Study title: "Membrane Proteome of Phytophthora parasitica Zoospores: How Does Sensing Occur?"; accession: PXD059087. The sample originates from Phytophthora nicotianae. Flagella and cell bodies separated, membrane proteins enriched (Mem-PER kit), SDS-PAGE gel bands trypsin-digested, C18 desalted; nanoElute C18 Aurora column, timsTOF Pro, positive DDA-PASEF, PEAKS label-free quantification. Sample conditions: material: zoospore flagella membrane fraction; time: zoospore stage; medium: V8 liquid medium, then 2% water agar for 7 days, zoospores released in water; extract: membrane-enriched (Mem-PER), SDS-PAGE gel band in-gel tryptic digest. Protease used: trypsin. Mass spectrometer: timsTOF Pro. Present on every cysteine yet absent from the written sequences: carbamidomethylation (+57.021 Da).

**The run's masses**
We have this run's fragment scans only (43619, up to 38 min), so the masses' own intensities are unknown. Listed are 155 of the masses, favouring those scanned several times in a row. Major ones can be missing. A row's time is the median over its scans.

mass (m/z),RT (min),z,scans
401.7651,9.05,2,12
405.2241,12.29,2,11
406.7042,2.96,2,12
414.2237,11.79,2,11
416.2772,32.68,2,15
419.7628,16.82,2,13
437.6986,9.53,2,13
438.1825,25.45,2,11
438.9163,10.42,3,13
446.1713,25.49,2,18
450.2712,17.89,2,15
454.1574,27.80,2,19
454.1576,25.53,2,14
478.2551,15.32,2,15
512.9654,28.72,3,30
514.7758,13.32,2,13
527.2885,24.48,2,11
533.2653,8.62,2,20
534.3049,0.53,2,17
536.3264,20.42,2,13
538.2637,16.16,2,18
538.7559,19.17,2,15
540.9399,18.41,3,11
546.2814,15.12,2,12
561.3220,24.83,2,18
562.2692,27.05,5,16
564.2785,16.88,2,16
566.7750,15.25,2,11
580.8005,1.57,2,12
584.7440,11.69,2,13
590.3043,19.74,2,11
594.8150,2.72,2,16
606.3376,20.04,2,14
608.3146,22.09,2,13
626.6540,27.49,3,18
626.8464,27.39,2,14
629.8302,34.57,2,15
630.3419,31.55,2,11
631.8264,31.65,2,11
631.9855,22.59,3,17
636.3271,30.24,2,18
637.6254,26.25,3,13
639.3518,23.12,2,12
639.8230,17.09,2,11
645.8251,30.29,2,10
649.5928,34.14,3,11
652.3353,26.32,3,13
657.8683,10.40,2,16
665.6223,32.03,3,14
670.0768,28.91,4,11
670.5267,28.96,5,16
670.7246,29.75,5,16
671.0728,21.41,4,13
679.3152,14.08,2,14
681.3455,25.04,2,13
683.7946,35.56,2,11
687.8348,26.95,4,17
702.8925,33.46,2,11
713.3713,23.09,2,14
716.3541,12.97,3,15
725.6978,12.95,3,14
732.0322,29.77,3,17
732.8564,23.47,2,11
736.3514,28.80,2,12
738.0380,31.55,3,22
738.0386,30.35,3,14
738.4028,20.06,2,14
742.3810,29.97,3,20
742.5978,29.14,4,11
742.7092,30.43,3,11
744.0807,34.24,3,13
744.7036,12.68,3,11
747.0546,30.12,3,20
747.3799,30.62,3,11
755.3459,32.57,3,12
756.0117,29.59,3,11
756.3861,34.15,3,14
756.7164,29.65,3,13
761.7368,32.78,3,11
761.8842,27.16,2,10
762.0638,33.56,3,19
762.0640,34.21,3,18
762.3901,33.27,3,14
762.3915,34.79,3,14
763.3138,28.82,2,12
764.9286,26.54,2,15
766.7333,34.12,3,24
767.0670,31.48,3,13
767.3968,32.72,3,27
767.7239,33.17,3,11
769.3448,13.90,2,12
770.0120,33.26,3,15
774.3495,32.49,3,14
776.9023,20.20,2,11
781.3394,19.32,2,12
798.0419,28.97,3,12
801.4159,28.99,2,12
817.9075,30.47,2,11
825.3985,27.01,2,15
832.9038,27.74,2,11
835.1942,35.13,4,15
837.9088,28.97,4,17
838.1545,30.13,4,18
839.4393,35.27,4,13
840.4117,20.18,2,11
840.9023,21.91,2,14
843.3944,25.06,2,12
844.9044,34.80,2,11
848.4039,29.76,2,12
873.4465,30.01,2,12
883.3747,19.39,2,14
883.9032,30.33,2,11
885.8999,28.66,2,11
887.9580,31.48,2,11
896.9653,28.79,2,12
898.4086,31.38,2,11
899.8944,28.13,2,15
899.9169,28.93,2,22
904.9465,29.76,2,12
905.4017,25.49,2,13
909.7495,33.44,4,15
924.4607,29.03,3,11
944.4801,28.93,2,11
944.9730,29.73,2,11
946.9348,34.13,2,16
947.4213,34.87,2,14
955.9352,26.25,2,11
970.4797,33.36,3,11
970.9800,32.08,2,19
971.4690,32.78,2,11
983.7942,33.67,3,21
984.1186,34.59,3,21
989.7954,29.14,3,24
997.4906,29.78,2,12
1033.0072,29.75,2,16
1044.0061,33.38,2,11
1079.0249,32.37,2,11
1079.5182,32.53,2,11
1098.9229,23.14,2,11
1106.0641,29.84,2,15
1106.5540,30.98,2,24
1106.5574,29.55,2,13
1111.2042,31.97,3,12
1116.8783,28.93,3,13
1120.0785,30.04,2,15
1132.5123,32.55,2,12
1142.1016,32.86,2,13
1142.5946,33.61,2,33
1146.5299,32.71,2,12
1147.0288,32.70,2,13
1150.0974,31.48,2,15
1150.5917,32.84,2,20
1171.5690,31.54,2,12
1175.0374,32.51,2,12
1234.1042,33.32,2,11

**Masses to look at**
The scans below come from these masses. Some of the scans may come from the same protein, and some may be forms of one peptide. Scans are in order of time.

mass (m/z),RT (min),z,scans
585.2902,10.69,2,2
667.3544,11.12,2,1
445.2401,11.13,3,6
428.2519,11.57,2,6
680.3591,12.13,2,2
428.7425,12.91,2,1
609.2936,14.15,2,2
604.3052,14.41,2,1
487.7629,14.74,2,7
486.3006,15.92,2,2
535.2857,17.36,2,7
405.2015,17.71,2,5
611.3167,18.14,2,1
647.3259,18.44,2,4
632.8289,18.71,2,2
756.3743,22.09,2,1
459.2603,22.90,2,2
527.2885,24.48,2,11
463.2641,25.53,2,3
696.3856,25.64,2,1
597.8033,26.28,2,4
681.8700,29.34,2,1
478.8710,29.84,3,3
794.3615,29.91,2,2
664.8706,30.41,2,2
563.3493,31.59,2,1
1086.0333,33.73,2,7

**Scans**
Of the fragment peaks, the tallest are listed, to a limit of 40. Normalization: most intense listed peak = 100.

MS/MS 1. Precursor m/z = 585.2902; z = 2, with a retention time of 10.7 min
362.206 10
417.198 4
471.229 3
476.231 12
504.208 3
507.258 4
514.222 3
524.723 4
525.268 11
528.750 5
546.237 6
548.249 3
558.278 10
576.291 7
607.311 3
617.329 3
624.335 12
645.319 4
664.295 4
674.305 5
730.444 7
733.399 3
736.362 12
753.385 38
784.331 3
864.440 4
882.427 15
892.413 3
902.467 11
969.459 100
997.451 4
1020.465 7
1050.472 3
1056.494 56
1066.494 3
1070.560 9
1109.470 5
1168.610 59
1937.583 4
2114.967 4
Call: LSSEEVYSQK
How sure: 0.99
Source protein: Leucine zipper transcription factor-like protein 1 (AM588_10010348, A0A0W8DAP3)
What each peak is: y3 at 362.206 | b4 at 417.198 | y8-H2O++ at 476.231 | y4-H2O at 507.258 | y4 at 525.268 | y9++ at 528.750 | b5 at 546.237 | p-H2O++ at 576.291 | y5-NH3 at 607.311 | y5 at 624.335 | b6 at 645.319 | y6-NH3 at 736.362 | y6 at 753.385 | y7 at 882.427 | y8 at 969.459 | y9 at 1056.494

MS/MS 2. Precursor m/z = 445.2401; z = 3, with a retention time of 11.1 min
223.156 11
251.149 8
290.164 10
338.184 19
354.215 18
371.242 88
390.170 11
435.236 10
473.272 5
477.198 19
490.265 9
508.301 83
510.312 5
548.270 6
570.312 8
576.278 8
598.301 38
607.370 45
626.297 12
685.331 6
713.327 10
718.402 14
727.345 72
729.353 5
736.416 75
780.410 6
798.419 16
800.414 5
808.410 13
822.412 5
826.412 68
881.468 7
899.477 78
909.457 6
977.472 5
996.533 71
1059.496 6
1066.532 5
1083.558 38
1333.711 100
Call: HLSPYEVHPVR
How sure: 0.99
Source protein: Cytochrome b-c1 complex subunit 8 (L915_10243, W2GR74)
What each peak is: a2 at 223.156 | b2 at 251.149 | b3 at 338.184 | y3-NH3 at 354.215 | y3 at 371.242 | internal-PYE at 390.170 | b4 at 435.236 | internal-SPYE at 477.198 | y4 at 508.301 | b5 at 598.301 | y5 at 607.370 | internal-PYEVH at 626.297 | y6-H2O at 718.402 | b6 at 727.345 | y6 at 736.416 | a7 at 798.419 | b7-H2O at 808.410 | b7 at 826.412 | y7-H2O at 881.468 | y7 at 899.477 | y8 at 996.533 | y9-NH3 at 1066.532 | y9 at 1083.558 | p at 1333.711

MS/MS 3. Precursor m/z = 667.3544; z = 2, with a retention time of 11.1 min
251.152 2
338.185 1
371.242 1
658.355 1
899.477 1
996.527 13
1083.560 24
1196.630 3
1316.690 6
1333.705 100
The same neutral mass as scan 2, at another charge and at about the same time. Recurring here: that scan's b2, b3, y3, y7, y8 and y9.
Call: HLSPYEVHPVR
How sure: 0.99
Source protein: Cytochrome b-c1 complex subunit 8 (L915_10243, W2GR74)
What each peak is: b2 at 251.152 | b3 at 338.185 | y3 at 371.242 | p-H2O++ at 658.355 | y7 at 899.477 | y8 at 996.527 | y9 at 1083.560 | y10 at 1196.630 | p at 1333.705

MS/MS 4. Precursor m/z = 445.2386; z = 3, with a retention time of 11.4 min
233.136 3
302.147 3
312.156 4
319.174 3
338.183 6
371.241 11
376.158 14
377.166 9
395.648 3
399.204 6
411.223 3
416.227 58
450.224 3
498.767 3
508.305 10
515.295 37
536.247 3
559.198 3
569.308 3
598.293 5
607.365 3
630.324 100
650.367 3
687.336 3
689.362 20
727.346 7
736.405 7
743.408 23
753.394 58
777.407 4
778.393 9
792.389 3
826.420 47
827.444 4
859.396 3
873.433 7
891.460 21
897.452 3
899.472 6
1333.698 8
Same neutral mass as scan 3, in a different charge state and at about the same time. Shared peaks include scan 3's b3, y3 and y7.
Call: HLSPYEVHPVR
How sure: 0.99
Source protein: Cytochrome b-c1 complex subunit 8 (L915_10243, W2GR74)
What each peak is: b2-H2O at 233.136 | b3 at 338.183 | y3 at 371.241 | y8++ at 498.767 | y4 at 508.305 | b5 at 598.293 | y5 at 607.365 | b6 at 727.346 | y6 at 736.405 | b7 at 826.420 | y7 at 899.472 | p at 1333.698

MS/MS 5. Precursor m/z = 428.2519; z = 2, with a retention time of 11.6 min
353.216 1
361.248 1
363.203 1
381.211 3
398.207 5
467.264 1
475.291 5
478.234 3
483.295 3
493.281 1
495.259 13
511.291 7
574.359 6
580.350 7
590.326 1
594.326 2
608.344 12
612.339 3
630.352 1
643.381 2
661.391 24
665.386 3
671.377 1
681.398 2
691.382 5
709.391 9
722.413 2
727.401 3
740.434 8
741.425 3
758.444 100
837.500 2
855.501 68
Call: PPSVNLTK
How sure: 0.99
Source protein: Cytochrome b-c1 complex subunit 8 (L915_10243, W2GR74)
What each peak is: y3 at 361.248 | b4-H2O at 363.203 | b4 at 381.211 | internal-PSVN at 398.207 | a5 at 467.264 | y4 at 475.291 | b5-NH3 at 478.234 | b5 at 495.259 | internal-PSVNL at 511.291 | y5 at 574.359 | a6 at 580.350 | b6 at 608.344 | internal-PSVNLT at 612.339 | y6-H2O at 643.381 | y6 at 661.391 | a7 at 681.398 | b7-H2O at 691.382 | b7 at 709.391 | y7-H2O at 740.434 | y7-NH3 at 741.425 | y7 at 758.444 | p at 855.501

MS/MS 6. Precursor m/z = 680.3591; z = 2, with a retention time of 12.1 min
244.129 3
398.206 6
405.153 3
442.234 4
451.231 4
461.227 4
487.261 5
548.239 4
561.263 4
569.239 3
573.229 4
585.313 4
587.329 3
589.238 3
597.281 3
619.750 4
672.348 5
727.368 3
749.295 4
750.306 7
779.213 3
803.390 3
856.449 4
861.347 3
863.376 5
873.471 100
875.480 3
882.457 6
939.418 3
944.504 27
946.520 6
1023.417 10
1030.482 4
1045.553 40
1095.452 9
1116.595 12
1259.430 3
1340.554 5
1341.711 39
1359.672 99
Call: TAAATAPTTIENAK
How sure: 0.90
Source protein: T-complex protein 1 subunit delta (AM587_10005377, W2HWA4)
What each peak is: b3 at 244.129 | b5-H2O at 398.206 | y12-H2O++ at 585.313 | y8-NH3 at 856.449 | y8 at 873.471 | y9 at 944.504 | y10 at 1045.553 | y11 at 1116.595

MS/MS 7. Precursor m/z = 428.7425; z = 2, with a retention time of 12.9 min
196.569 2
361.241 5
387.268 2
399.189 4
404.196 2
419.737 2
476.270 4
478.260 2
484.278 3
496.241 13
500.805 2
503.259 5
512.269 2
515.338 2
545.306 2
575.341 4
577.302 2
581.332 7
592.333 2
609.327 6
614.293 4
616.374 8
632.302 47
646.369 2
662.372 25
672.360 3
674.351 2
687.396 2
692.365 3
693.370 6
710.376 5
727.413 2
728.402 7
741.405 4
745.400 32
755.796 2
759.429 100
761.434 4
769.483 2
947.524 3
Compared with scan 5, the neutral mass is about 0.98 Da heavier. Shared peaks include scan 5's y3. Moved by the same mass: scan 5's b5 to 496.241, b6 to 609.327, b7 to 710.376, y4 to 476.270, y5 to 575.341.
Call: PPSVN[Deamidated]LTK
How sure: 0.99
Source protein: Cytochrome b-c1 complex subunit 8 (L915_10243, W2GR74)
What each peak is: y3 at 361.241 | internal-PSVN[Deamidated] at 399.189 | p-H2O++ at 419.737 | y4 at 476.270 | b5 at 496.241 | internal-PSVN[Deamidated]L at 512.269 | y5 at 575.341 | a6 at 581.332 | b6 at 609.327 | y6 at 662.372 | b7-H2O at 692.365 | b7 at 710.376 | y7-H2O at 741.405 | y7 at 759.429

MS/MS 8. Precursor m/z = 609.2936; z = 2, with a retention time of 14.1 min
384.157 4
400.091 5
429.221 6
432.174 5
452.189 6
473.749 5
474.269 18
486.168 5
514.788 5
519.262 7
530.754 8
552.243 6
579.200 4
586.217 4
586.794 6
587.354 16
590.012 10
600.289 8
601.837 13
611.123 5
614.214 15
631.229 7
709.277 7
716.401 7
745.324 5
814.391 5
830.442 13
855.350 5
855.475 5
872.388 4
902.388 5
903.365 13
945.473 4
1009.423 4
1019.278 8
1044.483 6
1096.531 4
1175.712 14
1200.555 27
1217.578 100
Call: TGNDNELEGIR
How sure: 0.99
Source protein: Uncharacterized protein (L916_00195, W2JW39)
What each peak is: y4 at 474.269 | y5 at 587.354 | p-H2O++ at 600.289 | b6-NH3 at 614.214 | b6 at 631.229 | y6 at 716.401 | y7 at 830.442 | b8-H2O at 855.350 | y8 at 945.473 | p at 1217.578

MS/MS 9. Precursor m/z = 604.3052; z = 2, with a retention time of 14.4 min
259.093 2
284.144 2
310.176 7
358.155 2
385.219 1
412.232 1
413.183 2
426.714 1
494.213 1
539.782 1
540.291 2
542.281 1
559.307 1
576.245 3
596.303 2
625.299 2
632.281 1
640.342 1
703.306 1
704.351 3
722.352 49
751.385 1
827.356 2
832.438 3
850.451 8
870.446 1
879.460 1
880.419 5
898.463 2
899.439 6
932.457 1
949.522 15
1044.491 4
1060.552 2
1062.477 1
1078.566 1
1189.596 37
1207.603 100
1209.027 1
Call: EEVKPWEYK
How sure: 0.99
Source protein: NADP-dependent alcohol dehydrogenase C 2 (AM587_10001508, A0A0W8CGA8)
What each peak is: b2 at 259.093 | y2 at 310.176 | internal-KPW at 412.232 | internal-PWE at 413.183 | y8++ at 539.782 | internal-PWEY at 576.245 | y4 at 625.299 | y5-H2O at 704.351 | y5 at 722.352 | b6-H2O at 751.385 | y6-H2O at 832.438 | y6 at 850.451 | b7-H2O at 880.419 | y7 at 949.522 | y8-H2O at 1060.552 | y8 at 1078.566 | p at 1207.603

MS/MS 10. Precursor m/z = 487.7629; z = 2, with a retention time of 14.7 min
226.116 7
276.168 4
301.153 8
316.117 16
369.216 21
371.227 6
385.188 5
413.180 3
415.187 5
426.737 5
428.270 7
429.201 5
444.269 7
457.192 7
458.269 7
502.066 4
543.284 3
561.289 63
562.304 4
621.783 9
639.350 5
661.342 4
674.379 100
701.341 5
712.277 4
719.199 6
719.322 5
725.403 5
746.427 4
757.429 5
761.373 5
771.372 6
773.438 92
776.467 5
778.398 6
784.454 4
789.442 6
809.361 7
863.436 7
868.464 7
Call: unidentified

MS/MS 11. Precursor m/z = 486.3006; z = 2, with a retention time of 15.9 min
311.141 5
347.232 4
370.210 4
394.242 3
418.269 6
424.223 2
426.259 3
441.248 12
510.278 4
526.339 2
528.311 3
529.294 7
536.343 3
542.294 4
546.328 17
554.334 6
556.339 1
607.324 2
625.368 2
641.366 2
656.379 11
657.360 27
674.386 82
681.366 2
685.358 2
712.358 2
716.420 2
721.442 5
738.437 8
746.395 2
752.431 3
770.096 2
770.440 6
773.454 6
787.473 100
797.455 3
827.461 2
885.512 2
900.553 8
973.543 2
Call: ALIQQAISK
How sure: 0.99
Source protein: Tim10-like domain-containing protein (L914_20199, W2MA28)
What each peak is: y3 at 347.232 | internal-IQQ at 370.210 | y7++ at 394.242 | y4 at 418.269 | internal-IQQA at 441.248 | a5 at 526.339 | y5-H2O at 528.311 | y5-NH3 at 529.294 | y5 at 546.328 | b5 at 554.334 | b6 at 625.368 | y6-H2O at 656.379 | y6-NH3 at 657.360 | y6 at 674.386 | y7-NH3 at 770.440 | y7 at 787.473 | y8 at 900.553

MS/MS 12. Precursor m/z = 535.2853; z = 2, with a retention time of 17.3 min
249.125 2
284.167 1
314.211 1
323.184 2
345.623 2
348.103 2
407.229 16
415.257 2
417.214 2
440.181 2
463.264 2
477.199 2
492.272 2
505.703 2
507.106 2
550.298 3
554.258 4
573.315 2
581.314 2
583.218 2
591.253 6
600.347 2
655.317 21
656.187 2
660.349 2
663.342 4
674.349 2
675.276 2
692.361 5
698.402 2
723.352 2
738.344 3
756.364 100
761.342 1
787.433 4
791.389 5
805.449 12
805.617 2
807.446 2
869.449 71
Call: SLITTM[Oxidation]PYK
How sure: 0.99
Source protein: Cytochrome b-c1 complex subunit 8 (L915_10243, W2GR74)
What each peak is: b3 at 314.211 | y3 at 407.229 | b4 at 415.257 | y5 at 655.317 | b6 at 663.342 | y6-CH4SO at 692.361 | y6 at 756.364 | y7-CH4SO at 805.449 | y7 at 869.449

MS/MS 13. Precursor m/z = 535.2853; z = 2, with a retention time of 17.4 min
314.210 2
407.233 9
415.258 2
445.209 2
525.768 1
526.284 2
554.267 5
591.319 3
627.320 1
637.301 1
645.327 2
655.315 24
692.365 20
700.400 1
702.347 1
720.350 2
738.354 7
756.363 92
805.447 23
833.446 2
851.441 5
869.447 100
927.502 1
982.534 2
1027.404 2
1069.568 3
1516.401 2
Same precursor as scan 12 and at about the same time. The peaks in common include that scan's b3, b4, y3, y5, y6 and y7.
Call: SLITTM[Oxidation]PYK
How sure: 0.99
Source protein: Cytochrome b-c1 complex subunit 8 (L915_10243, W2GR74)
What each peak is: b3 at 314.210 | y3 at 407.233 | b4 at 415.258 | p-H2O++ at 526.284 | y4 at 554.267 | y5-CH4SO at 591.319 | y5-H2O at 637.301 | b6-H2O at 645.327 | y5 at 655.315 | y6-CH4SO at 692.365 | y6-H2O at 738.354 | y6 at 756.363 | y7-CH4SO at 805.447 | y7-H2O at 851.441 | y7 at 869.447 | y8 at 982.534 | p at 1069.568

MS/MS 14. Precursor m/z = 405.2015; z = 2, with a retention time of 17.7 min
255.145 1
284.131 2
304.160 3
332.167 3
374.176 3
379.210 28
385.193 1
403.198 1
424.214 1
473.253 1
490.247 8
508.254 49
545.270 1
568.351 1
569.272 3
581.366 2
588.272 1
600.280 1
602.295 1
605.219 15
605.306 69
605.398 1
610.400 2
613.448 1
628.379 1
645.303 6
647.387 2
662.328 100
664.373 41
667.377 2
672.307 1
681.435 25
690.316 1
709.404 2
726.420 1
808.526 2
Call: FGPEFGR
How sure: 0.99
Source protein: Cytochrome b-c1 complex subunit 8 (L915_10243, W2GR74)
What each peak is: y3 at 379.210 | y4-H2O at 490.247 | y4 at 508.254 | y5-NH3 at 588.272 | y5 at 605.306 | y6-NH3 at 645.303 | y6 at 662.328

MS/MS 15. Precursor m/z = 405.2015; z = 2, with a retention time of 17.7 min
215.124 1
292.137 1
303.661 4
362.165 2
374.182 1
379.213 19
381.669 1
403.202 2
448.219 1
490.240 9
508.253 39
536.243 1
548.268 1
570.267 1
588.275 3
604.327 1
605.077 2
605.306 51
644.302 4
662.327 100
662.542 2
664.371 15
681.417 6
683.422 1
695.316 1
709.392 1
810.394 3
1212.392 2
The same precursor as scan 14 and at about the same time. Shared peaks include scan 14's y3, y4, y5 and y6.
Call: FGPEFGR
How sure: 0.99
Source protein: Cytochrome b-c1 complex subunit 8 (L915_10243, W2GR74)
What each peak is: y3 at 379.213 | y4-H2O at 490.240 | y4 at 508.253 | y5-NH3 at 588.275 | y5 at 605.306 | y6 at 662.327

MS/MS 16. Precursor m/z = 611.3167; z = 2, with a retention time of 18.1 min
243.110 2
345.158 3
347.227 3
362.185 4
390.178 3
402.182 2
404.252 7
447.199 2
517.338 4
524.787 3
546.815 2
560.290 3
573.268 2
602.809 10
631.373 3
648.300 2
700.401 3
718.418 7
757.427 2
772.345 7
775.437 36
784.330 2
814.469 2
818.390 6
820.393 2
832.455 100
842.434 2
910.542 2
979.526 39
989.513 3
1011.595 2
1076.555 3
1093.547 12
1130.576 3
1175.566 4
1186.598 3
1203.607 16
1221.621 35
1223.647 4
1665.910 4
Call: GANFGGSNIGSIK
How sure: 0.99
Source protein: NADP-dependent alcohol dehydrogenase C 2 (AM587_10001508, A0A0W8CGA8)
What each peak is: b3 at 243.110 | y3 at 347.227 | a4 at 362.185 | b4 at 390.178 | y4 at 404.252 | b5 at 447.199 | y5 at 517.338 | p-NH3++ at 602.809 | y6 at 631.373 | y7-H2O at 700.401 | y7 at 718.418 | y8-H2O at 757.427 | y8 at 775.437 | b9 at 818.390 | y9 at 832.455 | y10 at 979.526 | y11-NH3 at 1076.555 | y11 at 1093.547 | p at 1221.621

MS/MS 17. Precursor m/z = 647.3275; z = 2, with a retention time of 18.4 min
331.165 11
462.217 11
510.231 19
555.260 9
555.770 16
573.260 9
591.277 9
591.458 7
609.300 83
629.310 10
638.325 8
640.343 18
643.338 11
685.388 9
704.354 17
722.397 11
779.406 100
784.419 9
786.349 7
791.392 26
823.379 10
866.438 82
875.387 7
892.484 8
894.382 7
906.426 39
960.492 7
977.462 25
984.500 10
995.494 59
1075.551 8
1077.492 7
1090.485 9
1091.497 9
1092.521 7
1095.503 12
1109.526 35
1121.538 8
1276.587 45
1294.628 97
Call: AINESGIVYDGR
How sure: 0.99
Source protein: Uncharacterized protein (L916_00195, W2JW39)
What each peak is: y4 at 510.231 | y10++ at 555.260 | y5 at 609.300 | p-H2O++ at 638.325 | y7 at 779.406 | b8 at 784.419 | y8 at 866.438 | y9-H2O at 977.462 | y10 at 1109.526

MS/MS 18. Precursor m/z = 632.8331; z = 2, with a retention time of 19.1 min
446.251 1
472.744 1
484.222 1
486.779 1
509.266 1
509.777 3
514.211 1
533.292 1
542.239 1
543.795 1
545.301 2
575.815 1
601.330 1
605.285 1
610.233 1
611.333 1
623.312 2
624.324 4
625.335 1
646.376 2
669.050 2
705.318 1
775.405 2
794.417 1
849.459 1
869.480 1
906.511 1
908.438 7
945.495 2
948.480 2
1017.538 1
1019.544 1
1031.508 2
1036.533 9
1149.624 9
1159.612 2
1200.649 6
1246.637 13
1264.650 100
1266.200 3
Call: DIKDM[Oxidation]LEVASK
How sure: 0.99
Source protein: NADP-dependent alcohol dehydrogenase C 2 (AM587_10001508, A0A0W8CGA8)
What each peak is: y5 at 533.292 | y6 at 646.376 | y7-H2O at 775.405 | y8 at 908.438 | b9 at 1031.508 | y9 at 1036.533 | y10 at 1149.624 | p at 1264.650

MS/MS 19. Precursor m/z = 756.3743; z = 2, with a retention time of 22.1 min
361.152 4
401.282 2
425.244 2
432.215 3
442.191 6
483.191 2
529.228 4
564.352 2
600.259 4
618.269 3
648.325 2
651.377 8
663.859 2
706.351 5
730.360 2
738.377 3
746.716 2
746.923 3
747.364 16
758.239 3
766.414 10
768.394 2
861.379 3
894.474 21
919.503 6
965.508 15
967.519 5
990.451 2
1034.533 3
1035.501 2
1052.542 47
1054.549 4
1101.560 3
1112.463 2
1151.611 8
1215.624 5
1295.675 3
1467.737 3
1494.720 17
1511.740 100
Call: TDGSVSAQDSYLIR
How sure: 0.99
Source protein: Manganese-dependent ADP-ribose/CDP-alcohol diphosphatase (AM588_10006760, A0A0W8DMM1)
What each peak is: y3 at 401.282 | b5-H2O at 442.191 | b6-H2O at 529.228 | y4 at 564.352 | b7-H2O at 600.259 | b7 at 618.269 | y12++ at 648.325 | y5 at 651.377 | p-H2O++ at 747.364 | y6 at 766.414 | y7 at 894.474 | y8 at 965.508 | y9-H2O at 1034.533 | y9-NH3 at 1035.501 | y9 at 1052.542 | y10 at 1151.611 | y12 at 1295.675 | p at 1511.740

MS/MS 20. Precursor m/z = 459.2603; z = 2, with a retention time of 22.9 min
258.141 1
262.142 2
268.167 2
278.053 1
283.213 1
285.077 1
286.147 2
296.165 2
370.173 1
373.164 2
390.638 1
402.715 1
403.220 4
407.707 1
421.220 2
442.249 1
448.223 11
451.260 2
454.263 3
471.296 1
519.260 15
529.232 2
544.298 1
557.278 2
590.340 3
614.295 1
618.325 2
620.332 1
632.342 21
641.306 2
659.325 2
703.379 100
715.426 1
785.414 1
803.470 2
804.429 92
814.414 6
Call: ITALAWDK
How sure: 0.99
Source protein: Tim10-like domain-containing protein (L914_20199, W2MA28)
What each peak is: y2 at 262.142 | b3-H2O at 268.167 | y7++ at 402.715 | internal-ALAW at 442.249 | y3 at 448.223 | y4 at 519.260 | y5 at 632.342 | y6 at 703.379 | y7 at 804.429

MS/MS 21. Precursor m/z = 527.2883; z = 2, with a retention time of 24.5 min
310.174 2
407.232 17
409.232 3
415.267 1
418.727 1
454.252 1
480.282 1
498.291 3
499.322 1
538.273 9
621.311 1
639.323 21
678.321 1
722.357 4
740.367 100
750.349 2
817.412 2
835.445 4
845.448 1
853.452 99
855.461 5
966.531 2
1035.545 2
Against scan 12, this peptide measures about 15.99 Da lighter. Recurring here: scan 12's y3. Moved by the same mass: scan 12's y5 to 639.323, y6 to 740.367, y7 to 853.452.
Call: SLITTMPYK
How sure: 0.99
Source protein: Cytochrome b-c1 complex subunit 8 (L915_10243, W2GR74)
What each peak is: y2 at 310.174 | y3 at 407.232 | b5-H2O at 498.291 | y4 at 538.273 | y5-H2O at 621.311 | y5 at 639.323 | y6-H2O at 722.357 | y6 at 740.367 | y7-H2O at 835.445 | y7 at 853.452 | y8 at 966.531

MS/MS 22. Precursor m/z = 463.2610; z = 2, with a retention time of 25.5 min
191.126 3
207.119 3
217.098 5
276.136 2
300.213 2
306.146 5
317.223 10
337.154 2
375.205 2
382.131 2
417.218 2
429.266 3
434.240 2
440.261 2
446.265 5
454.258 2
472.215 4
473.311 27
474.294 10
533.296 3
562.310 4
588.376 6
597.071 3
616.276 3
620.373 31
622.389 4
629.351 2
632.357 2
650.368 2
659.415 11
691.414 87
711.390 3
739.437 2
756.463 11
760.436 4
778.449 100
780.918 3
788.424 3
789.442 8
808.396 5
Call: FSAFGVVAK
How sure: 0.99
Source protein: NADP-dependent alcohol dehydrogenase C 2 (AM587_10001508, A0A0W8CGA8)
What each peak is: b2-H2O at 217.098 | internal-AFG at 276.136 | b3 at 306.146 | y3 at 317.223 | internal-AFGV at 375.205 | p-H2O++ at 454.258 | y5 at 473.311 | y6 at 620.373 | y7 at 691.414 | y8-H2O at 760.436 | y8 at 778.449

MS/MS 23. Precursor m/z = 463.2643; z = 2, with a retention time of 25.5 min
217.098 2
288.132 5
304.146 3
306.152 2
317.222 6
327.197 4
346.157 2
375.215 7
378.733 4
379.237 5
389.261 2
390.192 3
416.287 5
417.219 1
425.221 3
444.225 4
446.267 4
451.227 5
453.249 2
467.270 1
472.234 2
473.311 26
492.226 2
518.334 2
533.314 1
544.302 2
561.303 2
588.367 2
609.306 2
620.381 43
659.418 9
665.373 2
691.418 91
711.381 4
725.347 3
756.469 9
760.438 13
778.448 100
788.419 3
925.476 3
The same precursor as scan 22 and at about the same time. Recurring here: scan 22's y3, y5, y6, y7 and y8.
Call: FSAFGVVAK
How sure: 0.99
Source protein: NADP-dependent alcohol dehydrogenase C 2 (AM587_10001508, A0A0W8CGA8)
What each peak is: b2-H2O at 217.098 | y3 at 317.222 | y4 at 416.287 | y5 at 473.311 | b5-H2O at 492.226 | b6 at 609.306 | y6 at 620.381 | y7 at 691.418 | y8-H2O at 760.438 | y8 at 778.448

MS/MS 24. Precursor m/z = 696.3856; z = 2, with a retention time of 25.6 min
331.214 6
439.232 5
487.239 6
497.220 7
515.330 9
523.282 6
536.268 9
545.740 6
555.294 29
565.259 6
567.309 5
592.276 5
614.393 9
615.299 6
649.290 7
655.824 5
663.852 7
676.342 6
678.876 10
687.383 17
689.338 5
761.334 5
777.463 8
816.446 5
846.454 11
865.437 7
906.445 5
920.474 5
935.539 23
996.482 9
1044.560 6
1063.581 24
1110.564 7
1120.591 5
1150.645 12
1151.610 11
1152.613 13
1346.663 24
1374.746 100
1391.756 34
Call: QLSQGTYVLAVGR
How sure: 0.99
Source protein: Manganese-dependent ADP-ribose/CDP-alcohol diphosphatase (AM588_10006760, A0A0W8DMM1)
What each peak is: y3 at 331.214 | b4-H2O at 439.232 | y5 at 515.330 | y11-NH3++ at 567.309 | y6 at 614.393 | b6 at 615.299 | p-H2O++ at 687.383 | b7-NH3 at 761.334 | y7 at 777.463 | y9 at 935.539 | y10 at 1063.581 | p at 1391.756

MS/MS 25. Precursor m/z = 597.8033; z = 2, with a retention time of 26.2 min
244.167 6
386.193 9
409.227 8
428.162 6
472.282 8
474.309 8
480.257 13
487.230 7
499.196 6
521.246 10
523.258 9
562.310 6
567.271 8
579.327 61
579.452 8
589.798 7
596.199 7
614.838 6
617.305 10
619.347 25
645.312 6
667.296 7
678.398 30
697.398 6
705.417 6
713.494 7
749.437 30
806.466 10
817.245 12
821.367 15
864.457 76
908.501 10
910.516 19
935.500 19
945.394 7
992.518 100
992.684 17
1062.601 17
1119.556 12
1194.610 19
Call: AMGADAVVAFSR
How sure: 0.99
Source protein: NADP-dependent alcohol dehydrogenase C 2 (AM587_10001508, A0A0W8CGA8)
What each peak is: y3 at 409.227 | b5-H2O at 428.162 | y4 at 480.257 | b6-H2O at 499.196 | y5 at 579.327 | y6 at 678.398 | y7 at 749.437 | y8 at 864.457 | y9 at 935.500 | y10 at 992.518

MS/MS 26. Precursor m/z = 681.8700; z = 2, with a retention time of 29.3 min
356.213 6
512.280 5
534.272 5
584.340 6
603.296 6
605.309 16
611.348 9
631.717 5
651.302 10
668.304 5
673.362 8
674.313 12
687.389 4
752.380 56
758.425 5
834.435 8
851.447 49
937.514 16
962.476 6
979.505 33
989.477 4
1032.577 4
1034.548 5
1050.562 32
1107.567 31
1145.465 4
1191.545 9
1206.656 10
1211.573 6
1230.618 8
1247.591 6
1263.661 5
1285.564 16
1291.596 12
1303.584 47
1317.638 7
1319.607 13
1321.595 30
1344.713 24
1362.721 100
Call: VGVGAQVFACLNK
How sure: 0.99
Source protein: NADP-dependent alcohol dehydrogenase C 2 (AM587_10001508, A0A0W8CGA8)
What each peak is: b6 at 512.280 | y4 at 534.272 | y5 at 605.309 | b7 at 611.348 | p-NH3++ at 673.362 | y6 at 752.380 | b8 at 758.425 | y7 at 851.447 | y8-NH3 at 962.476 | y8 at 979.505 | b10 at 989.477 | y10 at 1107.567 | y12 at 1263.661 | p at 1362.721

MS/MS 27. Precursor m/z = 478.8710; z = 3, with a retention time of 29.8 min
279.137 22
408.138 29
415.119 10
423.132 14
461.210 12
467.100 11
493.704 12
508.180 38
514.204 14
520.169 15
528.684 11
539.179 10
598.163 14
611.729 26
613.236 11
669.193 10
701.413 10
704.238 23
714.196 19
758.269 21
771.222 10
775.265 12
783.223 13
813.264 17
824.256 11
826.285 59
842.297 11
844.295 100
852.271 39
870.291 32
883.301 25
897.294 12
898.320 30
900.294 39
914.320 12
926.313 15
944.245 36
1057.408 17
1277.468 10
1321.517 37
Call: no peptide assigned

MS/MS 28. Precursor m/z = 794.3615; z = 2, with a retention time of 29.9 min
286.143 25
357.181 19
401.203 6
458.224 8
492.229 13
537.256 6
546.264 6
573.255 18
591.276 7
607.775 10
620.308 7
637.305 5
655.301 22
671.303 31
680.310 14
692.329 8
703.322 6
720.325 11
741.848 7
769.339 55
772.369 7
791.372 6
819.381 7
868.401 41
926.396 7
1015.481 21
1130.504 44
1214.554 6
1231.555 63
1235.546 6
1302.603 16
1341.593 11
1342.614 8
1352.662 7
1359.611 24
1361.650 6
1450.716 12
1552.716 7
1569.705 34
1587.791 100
Call: DLGATDFVNYTDEK
How sure: 0.99
Source protein: NADP-dependent alcohol dehydrogenase C 2 (AM587_10001508, A0A0W8CGA8)
What each peak is: b3 at 286.143 | b4 at 357.181 | b5 at 458.224 | y4 at 492.229 | b6 at 573.255 | y10-NH3++ at 607.775 | y5 at 655.301 | y12-H2O++ at 671.303 | y12++ at 680.310 | a7 at 692.329 | b7 at 720.325 | y6 at 769.339 | b8 at 819.381 | y7 at 868.401 | y8 at 1015.481 | y9 at 1130.504 | y10 at 1231.555 | y11 at 1302.603 | y12-H2O at 1341.593 | y12 at 1359.611

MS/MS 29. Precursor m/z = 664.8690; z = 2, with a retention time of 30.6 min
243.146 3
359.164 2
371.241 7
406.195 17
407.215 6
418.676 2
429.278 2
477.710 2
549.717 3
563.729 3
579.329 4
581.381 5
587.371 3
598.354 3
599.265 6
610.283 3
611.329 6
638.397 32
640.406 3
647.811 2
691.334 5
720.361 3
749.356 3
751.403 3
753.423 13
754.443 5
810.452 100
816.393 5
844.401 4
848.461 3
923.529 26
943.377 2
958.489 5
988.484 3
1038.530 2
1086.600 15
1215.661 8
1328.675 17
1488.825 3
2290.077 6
Call: LEYLGDGPLPVR
How sure: 0.99
Source protein: Uncharacterized protein (L916_00195, W2JW39)
What each peak is: y3 at 371.241 | b3 at 406.195 | y5 at 581.381 | y6 at 638.397 | b6 at 691.334 | y7 at 753.423 | y8 at 810.452 | y9 at 923.529 | b9 at 958.489 | y10 at 1086.600 | y11 at 1215.661

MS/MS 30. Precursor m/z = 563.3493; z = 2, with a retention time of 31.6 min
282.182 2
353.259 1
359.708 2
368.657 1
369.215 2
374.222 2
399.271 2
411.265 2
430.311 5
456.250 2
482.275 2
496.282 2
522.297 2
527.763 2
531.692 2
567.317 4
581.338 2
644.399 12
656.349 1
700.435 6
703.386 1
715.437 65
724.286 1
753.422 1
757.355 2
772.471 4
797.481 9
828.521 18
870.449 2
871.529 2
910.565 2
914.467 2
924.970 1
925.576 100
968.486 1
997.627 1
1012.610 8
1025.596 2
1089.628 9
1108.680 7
Call: LSPIAVDAVLK
How sure: 0.99
Source protein: T-complex protein 1 subunit delta (AM587_10005377, W2HWA4)
What each peak is: internal-PIA at 282.182 | internal-SPIA at 369.215 | b4 at 411.265 | internal-PIAVD at 496.282 | internal-PIAVDA at 567.317 | y6 at 644.399 | y7 at 715.437 | y8 at 828.521 | y9 at 925.576 | y10 at 1012.610

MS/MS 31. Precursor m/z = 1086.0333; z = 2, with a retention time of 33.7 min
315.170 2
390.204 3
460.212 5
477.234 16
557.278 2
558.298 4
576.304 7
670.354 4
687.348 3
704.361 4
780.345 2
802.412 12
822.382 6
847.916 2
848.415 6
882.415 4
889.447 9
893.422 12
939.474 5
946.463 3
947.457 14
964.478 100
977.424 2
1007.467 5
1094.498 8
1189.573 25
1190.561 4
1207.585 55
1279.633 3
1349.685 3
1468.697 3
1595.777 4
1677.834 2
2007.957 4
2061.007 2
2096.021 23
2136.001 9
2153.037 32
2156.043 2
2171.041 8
Call: unknown

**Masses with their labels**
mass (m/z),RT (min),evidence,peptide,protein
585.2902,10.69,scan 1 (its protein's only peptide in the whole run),LSSEEVYSQK,Leucine zipper transcription factor-like protein 1 (A0A0W8DAP3) (rests on one peptide)
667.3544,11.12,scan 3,HLSPYEVHPVR,Cytochrome b-c1 complex subunit 8 (W2GR74)
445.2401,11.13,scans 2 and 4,HLSPYEVHPVR,Cytochrome b-c1 complex subunit 8 (W2GR74)
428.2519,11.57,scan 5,PPSVNLTK,Cytochrome b-c1 complex subunit 8 (W2GR74)
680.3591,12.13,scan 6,TAAATAPTTIENAK,T-complex protein 1 subunit delta (W2HWA4)
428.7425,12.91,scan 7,PPSVN[Deamidated]LTK,Cytochrome b-c1 complex subunit 8 (W2GR74)
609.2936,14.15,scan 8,TGNDNELEGIR,Uncharacterized protein (W2JW39)
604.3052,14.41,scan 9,EEVKPWEYK,NADP-dependent alcohol dehydrogenase C 2 (A0A0W8CGA8)
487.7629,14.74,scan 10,unassigned,-
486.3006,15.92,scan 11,ALIQQAISK,Tim10-like domain-containing protein (W2MA28)
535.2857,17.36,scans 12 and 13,SLITTM[Oxidation]PYK,Cytochrome b-c1 complex subunit 8 (W2GR74)
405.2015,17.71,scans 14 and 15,FGPEFGR,Cytochrome b-c1 complex subunit 8 (W2GR74)
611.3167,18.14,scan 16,GANFGGSNIGSIK,NADP-dependent alcohol dehydrogenase C 2 (A0A0W8CGA8)
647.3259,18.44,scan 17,AINESGIVYDGR,Uncharacterized protein (W2JW39)
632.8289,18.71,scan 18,DIKDM[Oxidation]LEVASK,NADP-dependent alcohol dehydrogenase C 2 (A0A0W8CGA8)
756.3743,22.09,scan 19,TDGSVSAQDSYLIR,Manganese-dependent ADP-ribose/CDP-alcohol diphosphatase (A0A0W8DMM1)
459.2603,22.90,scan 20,ITALAWDK,Tim10-like domain-containing protein (W2MA28)
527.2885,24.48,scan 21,SLITTMPYK,Cytochrome b-c1 complex subunit 8 (W2GR74)
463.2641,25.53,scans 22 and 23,FSAFGVVAK,NADP-dependent alcohol dehydrogenase C 2 (A0A0W8CGA8)
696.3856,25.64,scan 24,QLSQGTYVLAVGR,Manganese-dependent ADP-ribose/CDP-alcohol diphosphatase (A0A0W8DMM1)
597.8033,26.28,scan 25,AMGADAVVAFSR,NADP-dependent alcohol dehydrogenase C 2 (A0A0W8CGA8)
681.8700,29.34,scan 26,VGVGAQVFACLNK,NADP-dependent alcohol dehydrogenase C 2 (A0A0W8CGA8)
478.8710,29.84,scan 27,unassigned,-
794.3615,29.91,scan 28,DLGATDFVNYTDEK,NADP-dependent alcohol dehydrogenase C 2 (A0A0W8CGA8)
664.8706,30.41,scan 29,LEYLGDGPLPVR,Uncharacterized protein (W2JW39)
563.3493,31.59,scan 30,LSPIAVDAVLK,T-complex protein 1 subunit delta (W2HWA4)
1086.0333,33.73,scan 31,unassigned,-

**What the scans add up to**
- Scans 2, 3, 4, 5, 7, 12, 13, 14, 15 and 21: 4 peptides of Cytochrome b-c1 complex subunit 8 (L915_10243, W2GR74). These scans cover residues 44-51, 56-62 and 66-85 of its 124 residues.
- Scans 6 and 30: 2 peptides of T-complex protein 1 subunit delta (AM587_10005377, W2HWA4). These scans cover residues 174-184 and 227-240 of its 533 residues.
- Scans 8, 17 and 29: 3 peptides of Uncharacterized protein (L916_00195, W2JW39). These scans cover residues 1351-1361, 1404-1415 and 1578-1589 of its 1726 residues.
- Scans 9, 16, 18, 22, 23, 25, 26 and 28: 7 peptides of NADP-dependent alcohol dehydrogenase C 2 (AM587_10001508, A0A0W8CGA8). These scans cover residues 18-26, 89-101, 205-216, 226-239 and 287-319 of its 354 residues.
- Scans 11 and 20: 2 peptides of Tim10-like domain-containing protein (L914_20199, W2MA28). These scans cover residues 93-109 of its 151 residues.
- Scans 19 and 24: 2 peptides of Manganese-dependent ADP-ribose/CDP-alcohol diphosphatase (AM588_10006760, A0A0W8DMM1). These scans cover residues 126-152 of its 247 residues.